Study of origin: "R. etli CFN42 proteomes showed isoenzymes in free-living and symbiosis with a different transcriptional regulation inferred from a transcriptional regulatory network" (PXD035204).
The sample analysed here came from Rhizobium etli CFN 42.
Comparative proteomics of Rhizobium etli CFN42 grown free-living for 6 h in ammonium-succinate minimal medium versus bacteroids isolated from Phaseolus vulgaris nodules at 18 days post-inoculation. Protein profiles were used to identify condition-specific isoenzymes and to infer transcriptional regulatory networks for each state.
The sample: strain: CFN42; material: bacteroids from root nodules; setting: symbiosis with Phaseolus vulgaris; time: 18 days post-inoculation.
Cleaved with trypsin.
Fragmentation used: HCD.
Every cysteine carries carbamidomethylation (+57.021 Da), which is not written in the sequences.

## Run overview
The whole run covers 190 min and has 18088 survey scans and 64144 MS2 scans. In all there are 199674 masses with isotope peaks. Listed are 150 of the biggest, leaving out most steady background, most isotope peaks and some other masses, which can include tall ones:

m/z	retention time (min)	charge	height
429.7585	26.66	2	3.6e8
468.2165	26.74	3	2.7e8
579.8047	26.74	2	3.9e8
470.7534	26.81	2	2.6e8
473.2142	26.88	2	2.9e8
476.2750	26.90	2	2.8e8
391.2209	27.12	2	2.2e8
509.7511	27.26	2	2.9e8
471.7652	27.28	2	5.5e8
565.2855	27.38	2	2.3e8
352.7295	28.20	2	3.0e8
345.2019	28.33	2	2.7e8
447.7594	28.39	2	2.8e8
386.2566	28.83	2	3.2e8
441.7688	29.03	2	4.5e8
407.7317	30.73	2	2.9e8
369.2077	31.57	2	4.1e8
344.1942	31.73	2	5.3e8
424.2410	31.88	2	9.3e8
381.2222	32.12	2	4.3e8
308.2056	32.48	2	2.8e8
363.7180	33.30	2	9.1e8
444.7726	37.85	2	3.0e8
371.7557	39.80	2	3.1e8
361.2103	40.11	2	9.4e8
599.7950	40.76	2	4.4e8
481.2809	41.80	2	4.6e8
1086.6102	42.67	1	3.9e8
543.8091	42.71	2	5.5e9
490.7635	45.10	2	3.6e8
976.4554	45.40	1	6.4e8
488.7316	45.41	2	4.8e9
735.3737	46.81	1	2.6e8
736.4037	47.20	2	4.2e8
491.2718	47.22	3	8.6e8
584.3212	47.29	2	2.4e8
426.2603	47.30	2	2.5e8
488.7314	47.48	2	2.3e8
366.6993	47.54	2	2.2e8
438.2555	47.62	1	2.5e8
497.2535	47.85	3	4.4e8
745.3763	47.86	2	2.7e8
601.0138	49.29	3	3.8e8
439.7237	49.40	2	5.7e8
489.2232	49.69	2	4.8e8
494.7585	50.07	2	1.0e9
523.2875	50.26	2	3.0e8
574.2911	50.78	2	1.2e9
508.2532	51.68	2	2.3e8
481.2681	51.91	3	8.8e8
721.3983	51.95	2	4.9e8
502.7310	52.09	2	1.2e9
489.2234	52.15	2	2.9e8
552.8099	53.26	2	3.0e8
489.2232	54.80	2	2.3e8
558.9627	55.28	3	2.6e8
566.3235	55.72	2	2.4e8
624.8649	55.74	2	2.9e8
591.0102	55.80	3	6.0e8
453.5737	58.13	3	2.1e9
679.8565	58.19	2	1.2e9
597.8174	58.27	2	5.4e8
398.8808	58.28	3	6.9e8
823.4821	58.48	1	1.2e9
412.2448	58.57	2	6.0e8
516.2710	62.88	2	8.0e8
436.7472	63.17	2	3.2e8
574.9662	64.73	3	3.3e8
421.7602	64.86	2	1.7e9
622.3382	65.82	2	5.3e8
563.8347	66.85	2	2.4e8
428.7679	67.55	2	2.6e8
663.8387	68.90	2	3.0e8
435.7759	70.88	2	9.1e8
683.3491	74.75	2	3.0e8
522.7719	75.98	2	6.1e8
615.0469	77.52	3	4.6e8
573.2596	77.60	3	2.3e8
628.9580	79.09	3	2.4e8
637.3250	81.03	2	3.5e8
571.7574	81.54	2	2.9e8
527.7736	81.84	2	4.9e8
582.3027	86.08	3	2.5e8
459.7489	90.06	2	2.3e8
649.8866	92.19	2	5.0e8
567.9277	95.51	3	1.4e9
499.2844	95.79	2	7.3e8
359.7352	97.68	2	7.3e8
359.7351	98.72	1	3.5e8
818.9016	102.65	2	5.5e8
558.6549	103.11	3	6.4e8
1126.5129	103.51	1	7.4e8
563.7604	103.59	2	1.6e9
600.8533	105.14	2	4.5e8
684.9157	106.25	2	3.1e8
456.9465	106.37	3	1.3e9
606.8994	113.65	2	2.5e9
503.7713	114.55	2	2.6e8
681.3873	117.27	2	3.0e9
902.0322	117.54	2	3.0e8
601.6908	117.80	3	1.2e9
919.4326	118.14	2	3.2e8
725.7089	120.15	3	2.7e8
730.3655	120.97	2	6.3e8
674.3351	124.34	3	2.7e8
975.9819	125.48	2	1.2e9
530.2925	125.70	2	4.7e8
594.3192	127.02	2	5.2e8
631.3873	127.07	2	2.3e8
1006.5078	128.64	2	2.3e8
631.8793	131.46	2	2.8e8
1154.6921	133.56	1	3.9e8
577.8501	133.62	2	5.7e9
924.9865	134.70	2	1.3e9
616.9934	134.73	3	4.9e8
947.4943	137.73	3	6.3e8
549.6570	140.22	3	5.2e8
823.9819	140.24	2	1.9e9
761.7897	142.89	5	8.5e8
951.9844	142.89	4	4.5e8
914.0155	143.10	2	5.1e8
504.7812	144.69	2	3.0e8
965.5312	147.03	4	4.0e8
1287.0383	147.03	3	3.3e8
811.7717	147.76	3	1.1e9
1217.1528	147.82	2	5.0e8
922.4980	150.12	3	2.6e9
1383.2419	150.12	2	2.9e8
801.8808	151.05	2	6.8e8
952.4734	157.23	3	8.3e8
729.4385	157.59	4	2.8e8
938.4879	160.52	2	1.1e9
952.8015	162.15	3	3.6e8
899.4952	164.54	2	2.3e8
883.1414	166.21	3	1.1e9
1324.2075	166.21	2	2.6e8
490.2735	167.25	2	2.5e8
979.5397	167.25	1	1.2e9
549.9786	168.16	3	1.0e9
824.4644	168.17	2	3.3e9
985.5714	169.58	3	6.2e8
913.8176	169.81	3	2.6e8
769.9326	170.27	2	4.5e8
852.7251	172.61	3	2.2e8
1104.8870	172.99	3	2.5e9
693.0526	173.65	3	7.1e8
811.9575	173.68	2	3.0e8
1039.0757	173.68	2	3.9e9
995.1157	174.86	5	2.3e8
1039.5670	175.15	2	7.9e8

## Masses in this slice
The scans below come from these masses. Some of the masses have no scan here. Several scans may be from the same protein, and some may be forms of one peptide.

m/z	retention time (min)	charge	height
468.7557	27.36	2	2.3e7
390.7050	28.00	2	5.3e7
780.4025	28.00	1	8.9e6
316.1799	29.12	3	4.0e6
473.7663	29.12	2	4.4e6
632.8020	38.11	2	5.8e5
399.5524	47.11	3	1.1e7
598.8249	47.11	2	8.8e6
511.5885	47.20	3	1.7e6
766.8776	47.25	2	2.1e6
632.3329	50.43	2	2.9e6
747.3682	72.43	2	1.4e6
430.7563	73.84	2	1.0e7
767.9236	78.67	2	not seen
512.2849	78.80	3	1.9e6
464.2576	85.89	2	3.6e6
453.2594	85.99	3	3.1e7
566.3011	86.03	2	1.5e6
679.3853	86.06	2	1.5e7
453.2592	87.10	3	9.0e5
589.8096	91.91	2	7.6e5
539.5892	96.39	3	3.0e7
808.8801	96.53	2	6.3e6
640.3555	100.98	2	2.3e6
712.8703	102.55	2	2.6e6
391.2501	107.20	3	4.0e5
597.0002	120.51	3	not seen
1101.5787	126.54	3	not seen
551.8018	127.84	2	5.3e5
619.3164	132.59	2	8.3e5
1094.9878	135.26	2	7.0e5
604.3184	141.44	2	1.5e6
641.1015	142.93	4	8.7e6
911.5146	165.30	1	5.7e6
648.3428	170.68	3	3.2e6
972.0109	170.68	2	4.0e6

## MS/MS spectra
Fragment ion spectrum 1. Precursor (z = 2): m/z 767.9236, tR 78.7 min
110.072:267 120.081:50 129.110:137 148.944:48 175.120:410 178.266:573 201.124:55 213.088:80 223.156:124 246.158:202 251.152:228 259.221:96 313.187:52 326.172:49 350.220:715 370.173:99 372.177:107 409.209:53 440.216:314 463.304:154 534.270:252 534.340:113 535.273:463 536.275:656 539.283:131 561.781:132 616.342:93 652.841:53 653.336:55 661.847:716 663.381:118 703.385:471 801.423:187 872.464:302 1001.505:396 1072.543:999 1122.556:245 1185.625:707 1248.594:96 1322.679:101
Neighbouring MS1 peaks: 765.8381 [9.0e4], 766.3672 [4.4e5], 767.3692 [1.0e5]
Marked peaks: y1 175.120; y2 246.158; y6 616.342; y8 801.423; y9 872.464; y10 1001.505; y11 1072.543; y12 1185.625; y13 1322.679; y13 2+ 661.847; b3 350.220; b4 463.304; b5 534.340; b6 663.381; y13-H2O 2+ 652.841; y13-NH3 2+ 653.336; HL-CO internal 223.156; HL internal 251.152; AGLA internal 313.187; imm. H 110.072
Suggested sequence: LVHLAEANAGLAEAR (near certain)
Source protein: Probable oxidoreductase protein (RHE_CH01346, Q2KAI6)

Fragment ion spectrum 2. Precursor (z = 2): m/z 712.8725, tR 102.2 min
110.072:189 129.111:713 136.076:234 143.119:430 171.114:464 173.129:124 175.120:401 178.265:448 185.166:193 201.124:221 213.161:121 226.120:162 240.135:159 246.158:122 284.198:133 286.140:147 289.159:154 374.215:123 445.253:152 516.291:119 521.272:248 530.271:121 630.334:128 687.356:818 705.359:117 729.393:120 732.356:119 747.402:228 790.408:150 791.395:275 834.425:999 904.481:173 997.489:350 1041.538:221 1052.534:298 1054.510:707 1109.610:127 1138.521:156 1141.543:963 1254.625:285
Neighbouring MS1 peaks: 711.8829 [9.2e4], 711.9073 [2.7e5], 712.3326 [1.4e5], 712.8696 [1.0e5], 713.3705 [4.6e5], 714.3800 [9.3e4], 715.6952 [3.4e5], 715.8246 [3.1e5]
Marked peaks: y1 175.120; y2 246.158; y3 374.215; y4 445.253; y5 516.291; y6 630.334; y7 687.356; y8 834.425; y9 997.489; y10 1054.510; y11 1141.543; y12 1254.625; b2 171.114; b3 284.198; a2 143.119; LS-CO internal 173.129; VL-CO internal 185.166; LS internal 201.124; VL internal 213.161; imm. Y 136.076
Suggested sequence: AVLSGYFGNAAQAR (near certain)
Source protein: pyridoxal kinase (GGE46_002191, A0A7W6V8J7)

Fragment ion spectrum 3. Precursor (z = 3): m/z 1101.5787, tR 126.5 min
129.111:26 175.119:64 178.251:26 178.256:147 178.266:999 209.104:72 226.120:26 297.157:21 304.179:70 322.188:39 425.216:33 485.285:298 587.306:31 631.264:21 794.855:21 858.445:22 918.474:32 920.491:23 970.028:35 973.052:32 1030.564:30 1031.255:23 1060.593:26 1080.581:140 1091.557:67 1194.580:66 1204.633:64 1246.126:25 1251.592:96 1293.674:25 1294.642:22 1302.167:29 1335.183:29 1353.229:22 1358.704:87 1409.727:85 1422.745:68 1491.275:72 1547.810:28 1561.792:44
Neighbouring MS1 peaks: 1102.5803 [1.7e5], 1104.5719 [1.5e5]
Marked peaks: y1 175.119; y5 485.285; y11 1194.580; y12 1251.592; y18 2+ 973.052; y19 2+ 1030.564; y24 2+ 1302.167; y25 2+ 1358.704; y26 2+ 1422.745; y27 2+ 1491.275; y28 2+ 1547.810; b2 209.104; b3 322.188; b5 587.306; b16 2+ 920.491; b17 2+ 970.028; b25 2+ 1409.727; y24-NH3 2+ 1293.674; b3-H2O 304.179
Suggested sequence: HAIHQILEGEDDRLIVVIGPCSIHDPAAAR (very likely)
Source protein: Phospho-2-dehydro-3-deoxyheptonate aldolase (aroG, Q2K7N7)

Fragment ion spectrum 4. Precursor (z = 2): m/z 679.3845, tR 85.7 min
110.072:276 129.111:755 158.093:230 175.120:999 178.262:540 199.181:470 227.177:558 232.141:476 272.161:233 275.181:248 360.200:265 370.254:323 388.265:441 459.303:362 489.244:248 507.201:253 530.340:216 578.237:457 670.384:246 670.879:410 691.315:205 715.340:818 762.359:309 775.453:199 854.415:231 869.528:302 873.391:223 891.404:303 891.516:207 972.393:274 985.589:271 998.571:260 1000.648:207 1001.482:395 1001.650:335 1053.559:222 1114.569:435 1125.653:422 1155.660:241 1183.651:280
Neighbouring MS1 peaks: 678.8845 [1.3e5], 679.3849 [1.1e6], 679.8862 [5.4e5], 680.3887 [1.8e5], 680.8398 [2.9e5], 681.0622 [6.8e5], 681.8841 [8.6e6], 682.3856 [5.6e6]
Marked peaks: y1 175.120; y3 360.200; y4 489.244; y6 715.340; b2 227.177; b7 869.528; b8 998.571; b10 1183.651; y1-NH3 158.093; y7-NH3 854.415; y8-NH3 1001.482; y9-NH3 1114.569; a2 199.181; a10 1155.660; parent-H2O 2+ 670.384; parent-NH3 2+ 670.879
Suggested sequence: ILLFRPEENAR (near certain)
Source protein: Branched-chain-amino-acid aminotransferase (ilvE2, Q2K6N6)

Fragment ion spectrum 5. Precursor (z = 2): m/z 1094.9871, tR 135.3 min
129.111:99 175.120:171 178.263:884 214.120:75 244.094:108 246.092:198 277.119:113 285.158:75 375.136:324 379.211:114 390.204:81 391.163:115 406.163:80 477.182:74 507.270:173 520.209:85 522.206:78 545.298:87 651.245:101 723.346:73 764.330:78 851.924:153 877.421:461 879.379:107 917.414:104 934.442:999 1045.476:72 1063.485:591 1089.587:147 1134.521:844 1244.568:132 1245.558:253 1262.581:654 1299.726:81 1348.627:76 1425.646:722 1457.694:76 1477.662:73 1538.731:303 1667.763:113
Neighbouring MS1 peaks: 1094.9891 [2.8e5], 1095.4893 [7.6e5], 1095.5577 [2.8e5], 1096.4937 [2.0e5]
Marked peaks: y1 175.120; y3 379.211; y4 507.270; y6 723.346; y8 877.421; y9 934.442; y10 1063.485; y11 1134.521; y12 1262.581; y13 1425.646; y14 1538.731; y15 1667.763; b2 246.092; b3 375.136; b4 522.206; b5 651.245; b6 764.330; y9-NH3 917.414; y10-H2O 1045.476; y12-H2O 1244.568; y12-NH3 1245.558; NE internal 244.094; EF internal 277.119; FEL internal 390.204; NEF internal 391.163; EFE internal 406.163; NEFE internal 520.209
Suggested sequence: MNEFELYQAEGPGSEQGFR (near certain)
Source protein: Probable oxidoreductase protein (RHE_CH01346, Q2KAI6)

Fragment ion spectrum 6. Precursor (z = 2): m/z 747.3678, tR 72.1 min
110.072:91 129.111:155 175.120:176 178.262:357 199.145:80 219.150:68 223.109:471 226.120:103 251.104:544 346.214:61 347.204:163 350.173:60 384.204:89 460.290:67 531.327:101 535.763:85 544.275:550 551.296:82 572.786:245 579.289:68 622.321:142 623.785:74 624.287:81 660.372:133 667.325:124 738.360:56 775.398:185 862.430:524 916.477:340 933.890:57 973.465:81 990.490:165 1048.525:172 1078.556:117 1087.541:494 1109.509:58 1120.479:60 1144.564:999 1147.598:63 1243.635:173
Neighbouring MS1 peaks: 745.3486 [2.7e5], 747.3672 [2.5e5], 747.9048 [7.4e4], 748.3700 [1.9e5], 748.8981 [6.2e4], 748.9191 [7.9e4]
Marked peaks: y1 175.120; y3 347.204; y4 460.290; y5 531.327; y6 660.372; y7 775.398; y8 862.430; y9 990.490; y10 1087.541; y10 2+ 544.275; y11 1144.564; y11 2+ 572.786; y12 1243.635; y12 2+ 622.321; b2 251.104; b3 350.173; y9-NH3 973.465; y10-NH3 2+ 535.763; a2 223.109; parent-H2O 2+ 738.360; PQ internal 226.120
Suggested sequence: SYVGPQSDEAITAR (near certain)
Source protein: Hypothetical conserved protein (RHE_CH01045, Q2KBD2)

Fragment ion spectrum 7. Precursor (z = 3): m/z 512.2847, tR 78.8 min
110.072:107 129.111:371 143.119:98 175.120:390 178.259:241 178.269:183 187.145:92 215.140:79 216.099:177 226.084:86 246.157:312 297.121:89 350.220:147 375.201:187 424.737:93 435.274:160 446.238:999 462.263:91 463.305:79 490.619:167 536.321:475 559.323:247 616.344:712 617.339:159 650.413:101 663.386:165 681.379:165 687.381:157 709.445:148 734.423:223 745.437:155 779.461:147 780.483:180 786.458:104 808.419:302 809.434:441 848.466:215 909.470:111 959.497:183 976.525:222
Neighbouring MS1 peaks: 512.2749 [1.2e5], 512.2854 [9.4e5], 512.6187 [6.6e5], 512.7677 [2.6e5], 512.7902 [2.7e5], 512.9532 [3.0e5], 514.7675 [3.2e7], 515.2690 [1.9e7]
The same neutral mass as scan 1, in a different charge state and at about the same time. The peaks in common include that scan's b3, b4, b6, y1, y2 and y6.
Marked peaks: y1 175.120; y2 246.157; y3 375.201; y4 446.238; y5 559.323; y6 616.344; y7 687.381; b3 350.220; b4 463.305; b6 663.386; b7 734.423; b8 848.466; b8 2+ 424.737; b10 976.525; b10-NH3 959.497; imm. H 110.072
Suggested sequence: LVHLAEANAGLAEAR (near certain)
Source protein: Probable oxidoreductase protein (RHE_CH01346, Q2KAI6)

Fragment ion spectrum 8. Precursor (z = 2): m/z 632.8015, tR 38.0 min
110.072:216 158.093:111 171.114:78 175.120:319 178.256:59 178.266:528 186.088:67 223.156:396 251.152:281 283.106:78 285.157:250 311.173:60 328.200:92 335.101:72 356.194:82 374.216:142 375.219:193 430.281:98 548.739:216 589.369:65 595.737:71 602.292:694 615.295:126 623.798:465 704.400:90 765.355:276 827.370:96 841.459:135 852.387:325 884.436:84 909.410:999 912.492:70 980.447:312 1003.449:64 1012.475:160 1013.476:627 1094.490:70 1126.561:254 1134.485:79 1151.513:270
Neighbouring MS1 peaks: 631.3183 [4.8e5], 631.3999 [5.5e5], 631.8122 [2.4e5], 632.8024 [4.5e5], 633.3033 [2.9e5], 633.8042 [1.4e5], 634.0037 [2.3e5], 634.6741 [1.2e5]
Marked peaks: y1 175.120; y5 602.292; y6 765.355; y7 852.387; y8 909.410; y9 980.447; y10 1094.490; y11 1151.513; b2 171.114; b3 285.157; b4 356.194; y1-NH3 158.093; y11-NH3 1134.485; a4 328.200; parent-H2O 2+ 623.798; NA internal 186.088
Suggested sequence: IGNAGSYPNSER (near certain)
Source protein: Hypothetical conserved protein (RHE_PF00236, Q2JZ60)

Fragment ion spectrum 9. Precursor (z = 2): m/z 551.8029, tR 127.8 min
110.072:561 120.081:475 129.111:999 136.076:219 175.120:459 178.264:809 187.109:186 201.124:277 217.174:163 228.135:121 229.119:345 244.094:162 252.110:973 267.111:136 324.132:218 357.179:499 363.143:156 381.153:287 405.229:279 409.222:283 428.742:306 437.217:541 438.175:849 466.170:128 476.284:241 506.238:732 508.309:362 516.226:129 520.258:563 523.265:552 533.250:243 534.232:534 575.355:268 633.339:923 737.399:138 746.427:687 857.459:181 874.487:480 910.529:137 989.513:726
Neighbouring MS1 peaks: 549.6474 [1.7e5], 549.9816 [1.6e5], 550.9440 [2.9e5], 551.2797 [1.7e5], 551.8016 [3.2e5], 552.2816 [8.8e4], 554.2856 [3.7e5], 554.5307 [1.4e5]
Marked peaks: y1 175.120; y3 405.229; y4 520.258; y5 633.339; y6 746.427; y7 874.487; y8 989.513; b2 229.119; b3 357.179; y7-NH3 857.459; y7-H2O 2+ 428.742; a2 201.124
Suggested sequence: IDQLLDMVR (near certain)
Source protein: Probable oligopeptide ABC transporter, ATP-binding protein (RHE_PF00354, Q2JYU2)

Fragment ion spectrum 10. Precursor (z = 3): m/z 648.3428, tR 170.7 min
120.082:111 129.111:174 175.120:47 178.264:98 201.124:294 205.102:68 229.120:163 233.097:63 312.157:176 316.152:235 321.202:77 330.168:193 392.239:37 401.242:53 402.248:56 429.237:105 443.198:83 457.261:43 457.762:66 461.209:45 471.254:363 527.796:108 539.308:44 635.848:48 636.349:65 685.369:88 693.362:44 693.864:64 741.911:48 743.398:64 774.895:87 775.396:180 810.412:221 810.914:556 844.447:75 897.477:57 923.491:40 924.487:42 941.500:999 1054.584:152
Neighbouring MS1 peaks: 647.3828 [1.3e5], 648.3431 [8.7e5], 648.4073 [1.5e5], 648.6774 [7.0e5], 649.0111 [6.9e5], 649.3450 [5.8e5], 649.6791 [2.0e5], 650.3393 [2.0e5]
Marked peaks: y1 175.120; y4 402.248; y5 539.308; y7 743.398; y8 844.447; y9 941.500; y9 2+ 471.254; y10 1054.584; y10 2+ 527.796; y13 2+ 685.369; y14 2+ 741.911; b2 229.120; b3 330.168; b4 461.209; y9-H2O 923.491; b3-H2O 312.157; b4-H2O 443.198; a2 201.124; TM-CO internal 205.102; TM internal 233.097; LSD internal 316.152; LSDI internal 429.237; imm. F 120.082; y9-H2O 13C 924.487
Suggested sequence: DLTMLSDILPTGFHGAVR (near certain)
Source protein: Probable glutathione-independent formaldehyde dehydrogenase protein (RHE_PC00119, Q2K1G4)

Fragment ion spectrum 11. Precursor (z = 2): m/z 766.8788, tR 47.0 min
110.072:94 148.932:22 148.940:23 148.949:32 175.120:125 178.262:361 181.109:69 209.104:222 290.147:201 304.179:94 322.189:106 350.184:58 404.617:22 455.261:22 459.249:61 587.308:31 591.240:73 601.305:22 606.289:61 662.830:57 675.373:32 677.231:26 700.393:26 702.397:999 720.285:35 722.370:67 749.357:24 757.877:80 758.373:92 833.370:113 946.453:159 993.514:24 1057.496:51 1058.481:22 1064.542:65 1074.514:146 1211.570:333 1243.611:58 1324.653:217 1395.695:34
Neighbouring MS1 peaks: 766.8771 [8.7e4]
Relative to scan 3, the neutral mass is about 1769.97 Da lighter. Shared peaks include scan 3's b2, b3, b5 and y1. Moved by the same mass, divided by the ion's charge: scan 3's y27 2+ to 606.289 (y10 2+ here), y28 2+ to 662.830 (y11 2+ here).
Marked peaks: y1 175.120; y2 290.147; y5 591.240; y6 720.285; y7 833.370; y8 946.453; y9 1074.514; y10 1211.570; y10 2+ 606.289; y11 1324.653; y11 2+ 662.830; y12 1395.695; b2 209.104; b3 322.189; b4 459.249; b5 587.308; b6 700.393; b11 1243.611; b3-H2O 304.179; a2 181.109; parent-H2O 2+ 757.877; parent-NH3 2+ 758.373; imm. H 110.072
Suggested sequence: HAIHQILEGEDDR (near certain)
Source protein: Phospho-2-dehydro-3-deoxyheptonate aldolase (aroG, Q2K7N7)

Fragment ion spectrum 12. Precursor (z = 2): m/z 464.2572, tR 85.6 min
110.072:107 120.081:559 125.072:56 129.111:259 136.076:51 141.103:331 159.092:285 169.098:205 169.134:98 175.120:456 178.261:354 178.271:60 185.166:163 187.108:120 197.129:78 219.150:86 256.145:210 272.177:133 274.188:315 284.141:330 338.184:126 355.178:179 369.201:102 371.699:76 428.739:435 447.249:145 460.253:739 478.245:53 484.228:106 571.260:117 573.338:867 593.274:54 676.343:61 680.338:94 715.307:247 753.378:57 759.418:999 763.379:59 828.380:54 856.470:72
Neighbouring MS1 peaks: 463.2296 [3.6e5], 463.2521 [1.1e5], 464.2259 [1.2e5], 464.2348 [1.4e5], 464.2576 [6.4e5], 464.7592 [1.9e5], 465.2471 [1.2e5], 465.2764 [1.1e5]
Marked peaks: y1 175.120; y2 274.188; y4 460.253; y5 573.338; y6 759.418; y7 856.470; y7 2+ 428.739; b2 169.098; b3 355.178; y6-NH3 2+ 371.699; a2 141.103; PW-CO internal 256.145; PW internal 284.141; imm. W 159.092
Suggested sequence: APWIGEVR (near certain)
Source protein: pyridoxal kinase (GGE46_002191, A0A7W6V8J7)

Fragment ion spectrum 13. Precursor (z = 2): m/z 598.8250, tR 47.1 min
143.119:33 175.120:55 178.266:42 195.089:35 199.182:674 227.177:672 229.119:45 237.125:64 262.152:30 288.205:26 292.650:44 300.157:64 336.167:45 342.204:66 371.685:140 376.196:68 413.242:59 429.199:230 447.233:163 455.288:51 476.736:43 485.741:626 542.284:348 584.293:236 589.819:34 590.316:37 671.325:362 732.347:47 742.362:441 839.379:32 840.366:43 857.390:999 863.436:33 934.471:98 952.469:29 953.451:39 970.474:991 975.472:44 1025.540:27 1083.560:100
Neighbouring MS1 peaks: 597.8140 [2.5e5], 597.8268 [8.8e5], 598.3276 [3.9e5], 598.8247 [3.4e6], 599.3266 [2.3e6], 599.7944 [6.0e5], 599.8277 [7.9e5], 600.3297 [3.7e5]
Marked peaks: y1 175.120; y2 262.152; y3 376.196; y4 447.233; y5 584.293; y5 2+ 292.650; y6 671.325; y6 2+ 336.167; y7 742.362; y7 2+ 371.685; y8 857.390; y8 2+ 429.199; y9 970.474; y9 2+ 485.741; y10 1083.560; y10 2+ 542.284; b2 227.177; b4 455.288; y8-H2O 839.379; y8-NH3 840.366; y9-H2O 952.469; y9-NH3 953.451; y9-H2O 2+ 476.736; a2 199.182; parent-H2O 2+ 589.819; parent-NH3 2+ 590.316; ID internal 229.119; IDA internal 300.157; LID internal 342.204; LIDA internal 413.242
Suggested sequence: ILIDASHANSR (near certain)
Source protein: Phospho-2-dehydro-3-deoxyheptonate aldolase (aroG, Q2K7N7)

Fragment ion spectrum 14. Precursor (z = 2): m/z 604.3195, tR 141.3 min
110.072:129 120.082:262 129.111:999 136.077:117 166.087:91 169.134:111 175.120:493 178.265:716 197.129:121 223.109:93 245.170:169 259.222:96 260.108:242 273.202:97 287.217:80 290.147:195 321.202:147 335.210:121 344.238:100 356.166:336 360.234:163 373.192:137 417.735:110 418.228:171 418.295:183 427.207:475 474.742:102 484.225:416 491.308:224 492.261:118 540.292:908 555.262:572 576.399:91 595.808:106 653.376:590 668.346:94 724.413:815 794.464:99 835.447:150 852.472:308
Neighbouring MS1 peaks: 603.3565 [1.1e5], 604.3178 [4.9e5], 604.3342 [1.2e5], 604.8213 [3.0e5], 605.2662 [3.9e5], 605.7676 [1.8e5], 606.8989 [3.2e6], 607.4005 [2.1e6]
Marked peaks: y1 175.120; y2 290.147; y3 427.207; y4 540.292; y5 653.376; y6 724.413; y7 852.472; y8 2+ 492.261; b3 356.166; b4 484.225; b5 555.262; b6 668.346; y7-NH3 835.447; y7-H2O 2+ 417.735; y7-NH3 2+ 418.228; a2 197.129; parent-NH3 2+ 595.808; MQ internal 260.108; LMQ internal 373.192; imm. H 110.072
Suggested sequence: [-17.0265]-QLMQAILHDR (near certain)
Source protein: Probable glutathione-independent formaldehyde dehydrogenase protein (RHE_PC00119, Q2K1G4)

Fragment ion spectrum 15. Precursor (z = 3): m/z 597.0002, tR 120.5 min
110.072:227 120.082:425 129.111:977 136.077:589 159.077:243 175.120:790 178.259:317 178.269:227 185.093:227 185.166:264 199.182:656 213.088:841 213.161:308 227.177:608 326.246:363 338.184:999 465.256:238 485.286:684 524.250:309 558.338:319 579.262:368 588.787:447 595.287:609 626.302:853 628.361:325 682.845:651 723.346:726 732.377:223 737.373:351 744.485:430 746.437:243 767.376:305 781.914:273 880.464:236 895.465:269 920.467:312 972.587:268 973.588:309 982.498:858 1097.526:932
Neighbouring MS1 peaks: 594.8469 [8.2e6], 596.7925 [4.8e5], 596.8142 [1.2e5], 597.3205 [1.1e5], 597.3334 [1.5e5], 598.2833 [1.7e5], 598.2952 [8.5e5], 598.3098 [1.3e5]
Marked peaks: y1 175.120; y5 485.286; y7 737.373; y10 1097.526; y12 2+ 626.302; y13 2+ 682.845; y14 2+ 732.377; y15 2+ 781.914; b2 227.177; b3 326.246; y9-NH3 920.467; y11-H2O 2+ 588.787; a2 199.182; SIH internal 338.184; imm. H 110.072
Suggested sequence: LIVVIGPCSIHDPAAAR (near certain)
Source protein: Phospho-2-dehydro-3-deoxyheptonate aldolase (aroG, Q2K7N7)

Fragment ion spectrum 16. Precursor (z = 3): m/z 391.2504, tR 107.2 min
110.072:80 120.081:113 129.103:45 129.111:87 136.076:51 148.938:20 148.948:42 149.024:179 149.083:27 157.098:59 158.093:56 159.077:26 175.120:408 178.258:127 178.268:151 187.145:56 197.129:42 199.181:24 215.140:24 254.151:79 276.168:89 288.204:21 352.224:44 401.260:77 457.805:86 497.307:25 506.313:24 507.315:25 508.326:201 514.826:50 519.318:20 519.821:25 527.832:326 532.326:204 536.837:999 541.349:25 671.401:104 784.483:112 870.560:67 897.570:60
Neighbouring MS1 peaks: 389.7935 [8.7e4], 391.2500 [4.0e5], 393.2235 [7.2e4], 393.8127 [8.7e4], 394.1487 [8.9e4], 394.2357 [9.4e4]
Marked peaks: y1 175.120; y2 288.204; y4 532.326; y6 2+ 401.260; y7 2+ 457.805; y8 2+ 508.326; y9 2+ 536.837; b2 157.098; y1-NH3 158.093; y5-NH3 671.401; y6-NH3 784.483; y7-NH3 897.570; y9-H2O 2+ 527.832; a2 129.103; GT internal 159.077; TL-CO internal 187.145; TL-H2O internal 197.129; TL internal 215.140; imm. F 120.081
Suggested sequence: VGTLLRPFLR (near certain)
Source protein: Hypothetical conserved protein (RHE_PF00236, Q2JZ60)

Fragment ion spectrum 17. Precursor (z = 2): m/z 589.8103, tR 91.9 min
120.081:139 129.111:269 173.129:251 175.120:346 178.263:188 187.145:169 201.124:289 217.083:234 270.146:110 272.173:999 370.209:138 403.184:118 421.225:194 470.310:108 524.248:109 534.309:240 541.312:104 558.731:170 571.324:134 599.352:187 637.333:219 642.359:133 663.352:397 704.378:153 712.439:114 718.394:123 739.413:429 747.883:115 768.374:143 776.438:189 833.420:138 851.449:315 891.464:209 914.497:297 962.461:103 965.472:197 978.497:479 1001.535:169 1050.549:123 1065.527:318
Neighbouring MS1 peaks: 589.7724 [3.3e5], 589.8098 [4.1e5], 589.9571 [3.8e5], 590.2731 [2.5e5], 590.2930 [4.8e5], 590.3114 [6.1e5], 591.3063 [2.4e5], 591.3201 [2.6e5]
Marked peaks: y1 175.120; y3 421.225; y4 534.309; y5 663.352; y6 776.438; y7 891.464; y8 978.497; y9 1065.527; b2 201.124; b4 403.184; y4-CH4SO 470.310; y5-CH4SO 599.352; y6-CH4SO 712.439; y8-CH4SO 914.497; y9-CH4SO 1001.535; b3-H2O 270.146; a2 173.129
Suggested sequence: LSSDLEIVM[+15.9949]R (near certain)
Source protein: Phospho-2-dehydro-3-deoxyheptonate aldolase (aroG, Q2K7N7)
Apparently also in the isolation window: HGIDTIMCTPTATPPR (3+), giving y2 272.173; b5 524.248; y5 541.312; b6 637.333; y6 642.359; y7 739.413; b7 768.374

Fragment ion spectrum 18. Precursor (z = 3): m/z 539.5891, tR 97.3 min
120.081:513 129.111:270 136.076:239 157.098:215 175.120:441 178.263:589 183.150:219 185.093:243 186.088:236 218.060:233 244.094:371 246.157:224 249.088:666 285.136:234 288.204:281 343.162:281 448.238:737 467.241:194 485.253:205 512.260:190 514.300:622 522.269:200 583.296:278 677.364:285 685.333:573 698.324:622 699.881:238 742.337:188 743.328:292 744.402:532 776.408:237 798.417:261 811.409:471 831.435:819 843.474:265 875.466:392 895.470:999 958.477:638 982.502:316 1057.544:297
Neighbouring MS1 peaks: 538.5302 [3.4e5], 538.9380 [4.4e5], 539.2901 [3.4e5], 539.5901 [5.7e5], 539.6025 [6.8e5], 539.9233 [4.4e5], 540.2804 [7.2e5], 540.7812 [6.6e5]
Marked peaks: y1 175.120; y4 512.260; y5 583.296; y6 698.324; y7 811.409; y8 958.477; y9 1057.544; y12 3+ 467.241; b2 218.060; DQV internal 343.162; imm. F 120.081
Suggested sequence: GCDQVVFLDAAEHR (near certain)
Source protein: Branched-chain-amino-acid aminotransferase (ilvE2, Q2K6N6)
Apparently also in the isolation window: FHSIPCPTYPEIR (3+), giving b2 285.136; y2 288.204; b4 485.253; y4 514.300; y5 677.364; b6 742.337; y7 875.466

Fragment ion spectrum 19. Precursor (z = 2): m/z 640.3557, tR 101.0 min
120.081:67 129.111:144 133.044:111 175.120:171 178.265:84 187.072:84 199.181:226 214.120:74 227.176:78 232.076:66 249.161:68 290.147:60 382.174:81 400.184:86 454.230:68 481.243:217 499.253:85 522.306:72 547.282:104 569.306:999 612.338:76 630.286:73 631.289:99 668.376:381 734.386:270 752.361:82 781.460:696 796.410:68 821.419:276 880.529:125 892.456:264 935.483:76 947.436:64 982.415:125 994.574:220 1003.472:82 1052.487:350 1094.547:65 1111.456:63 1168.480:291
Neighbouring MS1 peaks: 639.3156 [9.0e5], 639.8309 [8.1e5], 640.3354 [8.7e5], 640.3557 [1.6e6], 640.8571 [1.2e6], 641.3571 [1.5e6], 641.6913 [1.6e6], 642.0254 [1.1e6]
Marked peaks: y1 175.120; y5 569.306; y6 668.376; y7 781.460; y8 880.529; y9 994.574; b2 187.072; b4 400.184; b5 499.253; b6 612.338; b4-H2O 382.174; b5-H2O 481.243; VN internal 214.120
Suggested sequence: EGVNVLVPAPER (near certain)
Source protein: Hypothetical conserved protein (RHE_CH01045, Q2KBD2)
Apparently also in the isolation window: LLCASPDYLAR (2+), giving b2 227.176; y4 522.306; y6 734.386; y7 821.419; y8 892.456; y9 1052.487

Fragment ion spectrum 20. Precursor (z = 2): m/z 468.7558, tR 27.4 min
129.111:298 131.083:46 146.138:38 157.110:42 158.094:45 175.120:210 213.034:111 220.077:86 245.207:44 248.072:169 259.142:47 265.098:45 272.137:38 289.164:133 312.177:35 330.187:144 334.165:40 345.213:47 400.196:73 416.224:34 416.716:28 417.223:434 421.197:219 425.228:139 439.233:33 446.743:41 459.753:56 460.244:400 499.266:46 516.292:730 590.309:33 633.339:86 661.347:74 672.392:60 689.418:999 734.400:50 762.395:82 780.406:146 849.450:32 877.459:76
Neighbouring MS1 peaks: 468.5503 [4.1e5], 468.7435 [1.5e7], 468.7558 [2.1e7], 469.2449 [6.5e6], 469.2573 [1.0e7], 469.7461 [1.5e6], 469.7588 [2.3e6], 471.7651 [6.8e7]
Marked peaks: y1 175.120; y6 633.339; y7 780.406; b5 590.309; b6 661.347; b7 762.395; y1-H2O 157.110; y1-NH3 158.094; y2-NH3 259.142; y4-H2O 416.224; a7 734.400; parent-H2O 2+ 459.753; parent-NH3 2+ 460.244
Suggested sequence: RFAQSATR (near certain)
Source protein: Branched-chain-amino-acid aminotransferase (ilvE2, Q2K6N6)

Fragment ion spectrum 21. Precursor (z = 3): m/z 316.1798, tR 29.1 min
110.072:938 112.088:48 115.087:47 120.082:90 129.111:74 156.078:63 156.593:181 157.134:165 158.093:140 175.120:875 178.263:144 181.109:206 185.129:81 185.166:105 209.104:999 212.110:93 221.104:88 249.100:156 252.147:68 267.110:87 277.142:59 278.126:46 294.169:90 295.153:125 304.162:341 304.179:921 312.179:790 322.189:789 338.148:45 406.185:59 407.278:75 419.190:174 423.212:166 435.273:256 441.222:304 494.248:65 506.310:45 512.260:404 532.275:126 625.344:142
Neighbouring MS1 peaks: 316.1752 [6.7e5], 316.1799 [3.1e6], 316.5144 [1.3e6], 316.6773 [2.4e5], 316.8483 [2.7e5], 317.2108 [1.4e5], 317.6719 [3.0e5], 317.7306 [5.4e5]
Marked peaks: y1 175.120; y2 312.179; y2 2+ 156.593; y3 441.222; y4 512.260; y5 625.344; b2 209.104; b3 322.189; b4 435.273; b5 506.310; y1-NH3 158.093; y2-H2O 294.169; y2-NH3 295.153; y3-H2O 423.212; y3-H2O 2+ 212.110; y4-H2O 494.248; b3-H2O 304.179; a2 181.109; a4 407.278; AL-CO internal 157.134; AL internal 185.129; EH-H2O internal 249.100; EH internal 267.110; AEH internal 338.148; imm. H 110.072; imm. R-NH3 112.088
Suggested sequence: HALLAEHR (near certain)
Source protein: pyridoxal kinase (GGE46_002191, A0A7W6V8J7)

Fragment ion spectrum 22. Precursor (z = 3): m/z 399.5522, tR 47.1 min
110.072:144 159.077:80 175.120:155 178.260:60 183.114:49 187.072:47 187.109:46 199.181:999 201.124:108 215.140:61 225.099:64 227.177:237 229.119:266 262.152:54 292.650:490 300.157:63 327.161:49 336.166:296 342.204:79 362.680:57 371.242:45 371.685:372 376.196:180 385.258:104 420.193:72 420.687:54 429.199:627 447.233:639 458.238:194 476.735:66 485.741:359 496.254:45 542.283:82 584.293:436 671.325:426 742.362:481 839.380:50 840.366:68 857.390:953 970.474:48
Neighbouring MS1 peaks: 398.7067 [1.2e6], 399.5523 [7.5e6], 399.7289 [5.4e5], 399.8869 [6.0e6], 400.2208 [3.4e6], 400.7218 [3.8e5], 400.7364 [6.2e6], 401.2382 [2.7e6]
The same neutral mass as scan 13, in a different charge state and at about the same time. The peaks in common include scan 13's y6 2+, y7, y7 2+, y8, y8 2+, y9, y9 2+ and y10 2+.
Marked peaks: y1 175.120; y2 262.152; y3 376.196; y4 447.233; y5 584.293; y5 2+ 292.650; y6 671.325; y6 2+ 336.166; y7 742.362; y7 2+ 371.685; y8 857.390; y8 2+ 429.199; y9 970.474; y9 2+ 485.741; y10 2+ 542.283; b2 227.177; y6-H2O 2+ 327.161; y7-H2O 2+ 362.680; y8-H2O 839.380; y8-NH3 840.366; y8-H2O 2+ 420.193; y8-NH3 2+ 420.687; y9-H2O 2+ 476.735; a2 199.181; AS internal 159.077; DA internal 187.072; ID-CO internal 201.124; SH internal 225.099; ID internal 229.119; IDA internal 300.157; LID internal 342.204; imm. H 110.072
Suggested sequence: ILIDASHANSR (near certain)
Source protein: Phospho-2-dehydro-3-deoxyheptonate aldolase (aroG, Q2K7N7)

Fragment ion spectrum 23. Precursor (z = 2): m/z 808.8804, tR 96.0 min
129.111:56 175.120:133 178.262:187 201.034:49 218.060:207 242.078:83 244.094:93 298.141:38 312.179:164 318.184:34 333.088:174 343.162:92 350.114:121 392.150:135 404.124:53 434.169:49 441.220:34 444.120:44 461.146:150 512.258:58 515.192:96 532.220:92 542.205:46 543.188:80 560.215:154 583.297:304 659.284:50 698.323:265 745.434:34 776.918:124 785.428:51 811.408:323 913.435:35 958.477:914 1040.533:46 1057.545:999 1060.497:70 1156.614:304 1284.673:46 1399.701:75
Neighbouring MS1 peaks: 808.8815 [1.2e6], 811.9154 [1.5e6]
The same neutral mass as scan 18, at another charge. Shared peaks include that scan's b2, y1, y4, y5, y6, y7, y8 and y9.
Marked peaks: y1 175.120; y2 312.179; y3 441.220; y4 512.258; y5 583.297; y6 698.323; y7 811.408; y8 958.477; y9 1057.545; y10 1156.614; y11 1284.673; y12 1399.701; b2 218.060; b3 333.088; b4 461.146; b5 560.215; b6 659.284; b4-NH3 444.120; b5-H2O 542.205; b5-NH3 543.188; a5 532.220; DQ internal 244.094; DQV internal 343.162; CDQ internal 404.124
Suggested sequence: GCDQVVFLDAAEHR (near certain)
Source protein: Branched-chain-amino-acid aminotransferase (ilvE2, Q2K6N6)

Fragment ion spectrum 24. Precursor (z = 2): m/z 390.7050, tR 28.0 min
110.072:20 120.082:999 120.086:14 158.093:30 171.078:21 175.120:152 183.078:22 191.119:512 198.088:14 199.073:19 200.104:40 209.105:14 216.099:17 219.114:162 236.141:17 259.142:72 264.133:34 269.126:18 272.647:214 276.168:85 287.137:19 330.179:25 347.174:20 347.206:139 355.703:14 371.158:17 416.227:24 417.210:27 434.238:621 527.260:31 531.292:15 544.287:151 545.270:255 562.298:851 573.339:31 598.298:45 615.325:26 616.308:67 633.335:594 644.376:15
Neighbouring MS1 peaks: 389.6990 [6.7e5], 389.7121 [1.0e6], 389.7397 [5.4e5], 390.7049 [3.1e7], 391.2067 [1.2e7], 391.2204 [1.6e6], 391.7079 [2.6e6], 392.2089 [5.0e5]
Marked peaks: y1 175.120; y2 276.168; y3 347.206; y4 434.238; y5 562.298; y6 633.335; b2 219.114; b3 347.174; y1-NH3 158.093; y2-NH3 259.142; y3-NH3 330.179; y4-H2O 416.227; y4-NH3 417.210; y5-H2O 544.287; y5-NH3 545.270; y5-H2O 2+ 272.647; y6-H2O 615.325; y6-NH3 616.308; a2 191.119; QS-H2O internal 198.088; AQ internal 200.104; QS internal 216.099; AQS-H2O internal 269.126; AQS internal 287.137; imm. F 120.082
Suggested sequence: FAQSATR (near certain)
Source protein: Branched-chain-amino-acid aminotransferase (ilvE2, Q2K6N6)

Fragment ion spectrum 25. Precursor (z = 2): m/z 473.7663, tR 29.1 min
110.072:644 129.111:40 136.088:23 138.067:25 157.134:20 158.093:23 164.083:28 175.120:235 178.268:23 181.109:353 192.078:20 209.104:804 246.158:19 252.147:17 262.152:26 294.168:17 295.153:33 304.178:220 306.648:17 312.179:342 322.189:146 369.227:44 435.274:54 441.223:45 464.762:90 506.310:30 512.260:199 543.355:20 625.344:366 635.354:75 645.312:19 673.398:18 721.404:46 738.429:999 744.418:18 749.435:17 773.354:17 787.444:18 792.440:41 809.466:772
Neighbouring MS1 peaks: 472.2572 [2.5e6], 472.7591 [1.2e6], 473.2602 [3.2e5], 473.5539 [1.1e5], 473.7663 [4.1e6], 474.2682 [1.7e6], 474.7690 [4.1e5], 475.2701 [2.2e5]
The same neutral mass as scan 21, at another charge and at about the same time. Recurring here: that scan's b3, b4, b5, y1, y2, y3, y4 and y5.
Marked peaks: y1 175.120; y2 312.179; y3 441.223; y4 512.260; y5 625.344; y6 738.429; y7 809.466; b2 209.104; b3 322.189; b4 435.274; b5 506.310; b6 635.354; y1-NH3 158.093; y2-H2O 294.168; y2-NH3 295.153; y6-NH3 721.404; y7-NH3 792.440; b3-H2O 304.178; a2 181.109; parent-H2O 2+ 464.762; imm. H 110.072
Suggested sequence: HALLAEHR (near certain)
Source protein: pyridoxal kinase (GGE46_002191, A0A7W6V8J7)

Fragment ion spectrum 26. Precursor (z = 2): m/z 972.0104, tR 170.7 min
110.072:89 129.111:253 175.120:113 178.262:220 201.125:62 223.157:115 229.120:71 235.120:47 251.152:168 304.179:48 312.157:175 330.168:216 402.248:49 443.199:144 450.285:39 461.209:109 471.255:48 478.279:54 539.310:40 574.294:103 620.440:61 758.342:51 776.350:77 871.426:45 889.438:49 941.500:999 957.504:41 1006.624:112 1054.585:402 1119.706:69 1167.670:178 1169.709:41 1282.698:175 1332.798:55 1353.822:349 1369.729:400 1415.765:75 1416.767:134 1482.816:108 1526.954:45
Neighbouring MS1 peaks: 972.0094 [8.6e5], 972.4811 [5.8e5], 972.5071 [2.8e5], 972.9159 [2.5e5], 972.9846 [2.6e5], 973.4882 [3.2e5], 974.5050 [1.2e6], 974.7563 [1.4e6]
Same neutral mass as scan 10, at another charge and at about the same time. The peaks in common include scan 10's b3, b4, y1, y4, y5, y9, y9 2+ and y10.
Marked peaks: y1 175.120; y4 402.248; y5 539.310; y9 941.500; y9 2+ 471.255; y10 1054.585; y11 1167.670; y12 1282.698; y13 1369.729; y14 1482.816; b2 229.120; b3 330.168; b4 461.209; b5 574.294; b7 776.350; b8 889.438; b3-H2O 312.157; b4-H2O 443.199; b7-H2O 758.342; b8-H2O 871.426; a2 201.125; imm. H 110.072
Suggested sequence: DLTMLSDILPTGFHGAVR (near certain)
Source protein: Probable glutathione-independent formaldehyde dehydrogenase protein (RHE_PC00119, Q2K1G4)

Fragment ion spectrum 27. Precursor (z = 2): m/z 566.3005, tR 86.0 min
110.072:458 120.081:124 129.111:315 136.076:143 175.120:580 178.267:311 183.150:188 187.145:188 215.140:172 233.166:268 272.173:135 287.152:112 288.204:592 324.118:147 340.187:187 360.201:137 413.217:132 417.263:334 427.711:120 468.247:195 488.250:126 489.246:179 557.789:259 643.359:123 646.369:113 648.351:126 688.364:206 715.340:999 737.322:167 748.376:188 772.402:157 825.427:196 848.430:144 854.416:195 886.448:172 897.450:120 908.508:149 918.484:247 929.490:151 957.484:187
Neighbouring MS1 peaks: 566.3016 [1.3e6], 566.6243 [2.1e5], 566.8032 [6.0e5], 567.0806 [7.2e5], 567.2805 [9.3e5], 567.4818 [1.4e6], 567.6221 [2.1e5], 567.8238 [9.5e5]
Against scan 4, this peptide measures about 226.17 Da lighter. The two peak together, so the shorter may have broken off the longer in the ion source. The peaks in common include scan 4's y1, y3, y4 and y6. Shifted by that mass: that scan's b7 to 643.359 (b5 here), b8 to 772.402 (b6 here), b10 to 957.484 (b8 here).
Marked peaks: y1 175.120; y3 360.201; y4 489.246; y6 715.340; b3 417.263; b5 643.359; b6 772.402; b7 886.448; b8 957.484; y7-NH3 854.416; y7-NH3 2+ 427.711; a2 233.166; a8 929.490; parent-NH3 2+ 557.789; imm. F 120.081
Suggested sequence: LFRPEENAR (near certain)
Source protein: Branched-chain-amino-acid aminotransferase (ilvE2, Q2K6N6)

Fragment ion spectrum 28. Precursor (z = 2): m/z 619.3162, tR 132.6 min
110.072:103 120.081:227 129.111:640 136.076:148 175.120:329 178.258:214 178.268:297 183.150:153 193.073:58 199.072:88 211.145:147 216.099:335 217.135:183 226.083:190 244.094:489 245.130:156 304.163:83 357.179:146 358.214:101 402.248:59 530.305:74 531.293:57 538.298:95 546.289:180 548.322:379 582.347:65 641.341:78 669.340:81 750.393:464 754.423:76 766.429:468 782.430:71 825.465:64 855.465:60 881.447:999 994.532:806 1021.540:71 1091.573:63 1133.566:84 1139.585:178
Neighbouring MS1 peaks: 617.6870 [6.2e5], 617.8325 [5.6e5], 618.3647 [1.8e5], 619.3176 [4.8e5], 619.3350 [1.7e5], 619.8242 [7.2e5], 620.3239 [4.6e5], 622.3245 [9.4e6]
Marked peaks: y1 175.120; y4 548.322; y6 766.429; y8 994.532; b2 244.094; b3 357.179; y4-NH3 531.293; b2-H2O 226.083; a2 216.099; PL-CO internal 183.150; PL internal 211.145; imm. F 120.081; imm. Y 136.076
Suggested sequence: NELDFAPLYR (near certain)
Source protein: Probable small heat shock protein (RHE_PF00472, Q2JYH4)

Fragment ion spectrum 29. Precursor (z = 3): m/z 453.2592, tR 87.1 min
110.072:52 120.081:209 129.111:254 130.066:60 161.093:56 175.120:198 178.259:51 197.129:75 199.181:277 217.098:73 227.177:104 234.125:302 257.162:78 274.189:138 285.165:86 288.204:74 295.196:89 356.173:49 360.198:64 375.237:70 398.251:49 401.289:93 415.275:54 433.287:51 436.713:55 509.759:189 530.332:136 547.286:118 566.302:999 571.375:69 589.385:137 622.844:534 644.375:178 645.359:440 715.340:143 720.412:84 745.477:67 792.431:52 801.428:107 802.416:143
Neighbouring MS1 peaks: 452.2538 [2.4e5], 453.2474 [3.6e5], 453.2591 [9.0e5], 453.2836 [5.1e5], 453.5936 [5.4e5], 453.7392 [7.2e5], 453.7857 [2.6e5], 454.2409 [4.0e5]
Same neutral mass as scan 4, in a different charge state. Recurring here: that scan's b2, y1, y3 and y6.
Marked peaks: y1 175.120; y3 360.198; y6 715.340; y8 2+ 509.759; y9 2+ 566.302; y10 2+ 622.844; b2 227.177; a2 199.181; imm. F 120.081
Suggested sequence: ILLFRPEENAR (near certain)
Source protein: Branched-chain-amino-acid aminotransferase (ilvE2, Q2K6N6)

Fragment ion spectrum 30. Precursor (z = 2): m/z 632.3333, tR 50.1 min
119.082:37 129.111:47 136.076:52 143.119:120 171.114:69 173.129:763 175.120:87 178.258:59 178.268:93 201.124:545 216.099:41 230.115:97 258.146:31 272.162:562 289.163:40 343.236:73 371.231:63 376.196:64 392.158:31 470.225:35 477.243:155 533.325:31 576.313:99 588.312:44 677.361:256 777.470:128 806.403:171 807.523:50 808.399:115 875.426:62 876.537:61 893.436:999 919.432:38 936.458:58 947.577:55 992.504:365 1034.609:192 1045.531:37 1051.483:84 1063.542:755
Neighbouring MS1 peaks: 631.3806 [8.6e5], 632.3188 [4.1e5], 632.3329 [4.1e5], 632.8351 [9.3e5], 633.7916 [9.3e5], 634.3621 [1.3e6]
Marked peaks: y1 175.120; y2 289.163; y3 376.196; y4 477.243; y5 576.313; y6 677.361; y7 806.403; y8 893.436; y9 992.504; y10 1063.542; b2 201.124; b3 272.162; b4 371.231; y8-H2O 875.426; y10-H2O 1045.531; a2 173.129; a4 343.236; VA-CO internal 143.119; VA internal 171.114; AVS internal 258.146
Suggested sequence: TVAVSETVTSNR (near certain)
Source protein: Phospho-2-dehydro-3-deoxyheptonate aldolase (aroG, Q2K7N7)

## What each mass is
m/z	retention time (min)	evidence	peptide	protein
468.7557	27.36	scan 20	RFAQSATR	ilvE2
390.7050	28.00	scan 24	FAQSATR	ilvE2
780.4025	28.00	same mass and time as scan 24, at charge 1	FAQSATR	ilvE2
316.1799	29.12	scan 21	HALLAEHR	pyridoxal kinase (A0A7W6V8J7)
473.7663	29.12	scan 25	HALLAEHR	pyridoxal kinase (A0A7W6V8J7)
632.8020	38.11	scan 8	IGNAGSYPNSER	Hypothetical conserved protein (Q2JZ60)
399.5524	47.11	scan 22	ILIDASHANSR	aroG
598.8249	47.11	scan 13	ILIDASHANSR	aroG
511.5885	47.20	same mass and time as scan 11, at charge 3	HAIHQILEGEDDR	aroG
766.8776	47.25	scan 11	HAIHQILEGEDDR	aroG
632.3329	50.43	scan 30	TVAVSETVTSNR	aroG
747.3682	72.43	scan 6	SYVGPQSDEAITAR	Hypothetical conserved protein (Q2KBD2)
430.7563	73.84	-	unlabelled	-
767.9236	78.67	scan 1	LVHLAEANAGLAEAR	Probable oxidoreductase protein (Q2KAI6)
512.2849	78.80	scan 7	LVHLAEANAGLAEAR	Probable oxidoreductase protein (Q2KAI6)
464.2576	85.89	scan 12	APWIGEVR	pyridoxal kinase (A0A7W6V8J7)
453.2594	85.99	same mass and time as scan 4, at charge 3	ILLFRPEENAR	ilvE2
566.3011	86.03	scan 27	LFRPEENAR	ilvE2
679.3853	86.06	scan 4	ILLFRPEENAR	ilvE2
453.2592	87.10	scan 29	ILLFRPEENAR	ilvE2
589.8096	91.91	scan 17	LSSDLEIVM[+15.9949]R	aroG
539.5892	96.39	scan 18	GCDQVVFLDAAEHR	ilvE2
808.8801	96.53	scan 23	GCDQVVFLDAAEHR	ilvE2
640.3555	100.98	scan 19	EGVNVLVPAPER	Hypothetical conserved protein (Q2KBD2)
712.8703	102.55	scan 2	AVLSGYFGNAAQAR	pyridoxal kinase (A0A7W6V8J7)
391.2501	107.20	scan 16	VGTLLRPFLR	Hypothetical conserved protein (Q2JZ60)
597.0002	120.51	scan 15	LIVVIGPCSIHDPAAAR	aroG
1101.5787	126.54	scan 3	HAIHQILEGEDDRLIVVIGPCSIHDPAAAR	aroG
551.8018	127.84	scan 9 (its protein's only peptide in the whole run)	IDQLLDMVR	Probable oligopeptide ABC transporter, ATP-binding protein (Q2JYU2) (rests on one peptide)
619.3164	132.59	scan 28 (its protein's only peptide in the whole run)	NELDFAPLYR	Probable small heat shock protein (Q2JYH4) (rests on one peptide)
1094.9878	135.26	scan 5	MNEFELYQAEGPGSEQGFR	Probable oxidoreductase protein (Q2KAI6)
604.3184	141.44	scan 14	[-17.0265]-QLMQAILHDR	Probable glutathione-independent formaldehyde dehydrogenase protein (Q2K1G4)
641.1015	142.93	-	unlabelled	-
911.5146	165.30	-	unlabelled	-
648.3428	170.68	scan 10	DLTMLSDILPTGFHGAVR	Probable glutathione-independent formaldehyde dehydrogenase protein (Q2K1G4)
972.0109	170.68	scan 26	DLTMLSDILPTGFHGAVR	Probable glutathione-independent formaldehyde dehydrogenase protein (Q2K1G4)

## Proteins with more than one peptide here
- Scans 1, 5 and 7: 2 peptides of Probable oxidoreductase protein (RHE_CH01346, Q2KAI6). These scans cover residues 37-51 and 278-296 of its 371 residues.
- Scans 2, 12, 21 and 25: 3 peptides of pyridoxal kinase (GGE46_002191, A0A7W6V8J7). These scans cover residues 74-95 and 201-208 of its 291 residues.
- Scans 3, 11, 13, 15, 17, 22 and 30: 6 peptides of Phospho-2-dehydro-3-deoxyheptonate aldolase (aroG, Q2K7N7). These scans cover residues 29-70, 83-92 and 262-272 of its 354 residues.
- Scans 4, 18, 20, 23, 24, 27 and 29: 5 peptides of Branched-chain-amino-acid aminotransferase (ilvE2, Q2K6N6). These scans cover residues 92-110 and 223-236 of its 366 residues.
- Scans 6 and 19: 2 peptides of Hypothetical conserved protein (RHE_CH01045, Q2KBD2). These scans cover residues 71-84 and 265-276 of its 375 residues.
- Scans 8 and 16: 2 peptides of Hypothetical conserved protein (RHE_PF00236, Q2JZ60). These scans cover residues 13-22 and 161-172 of its 276 residues.
- Scans 10, 14 and 26: 2 peptides of Probable glutathione-independent formaldehyde dehydrogenase protein (RHE_PC00119, Q2K1G4). These scans cover residues 164-181 and 343-352 of its 396 residues.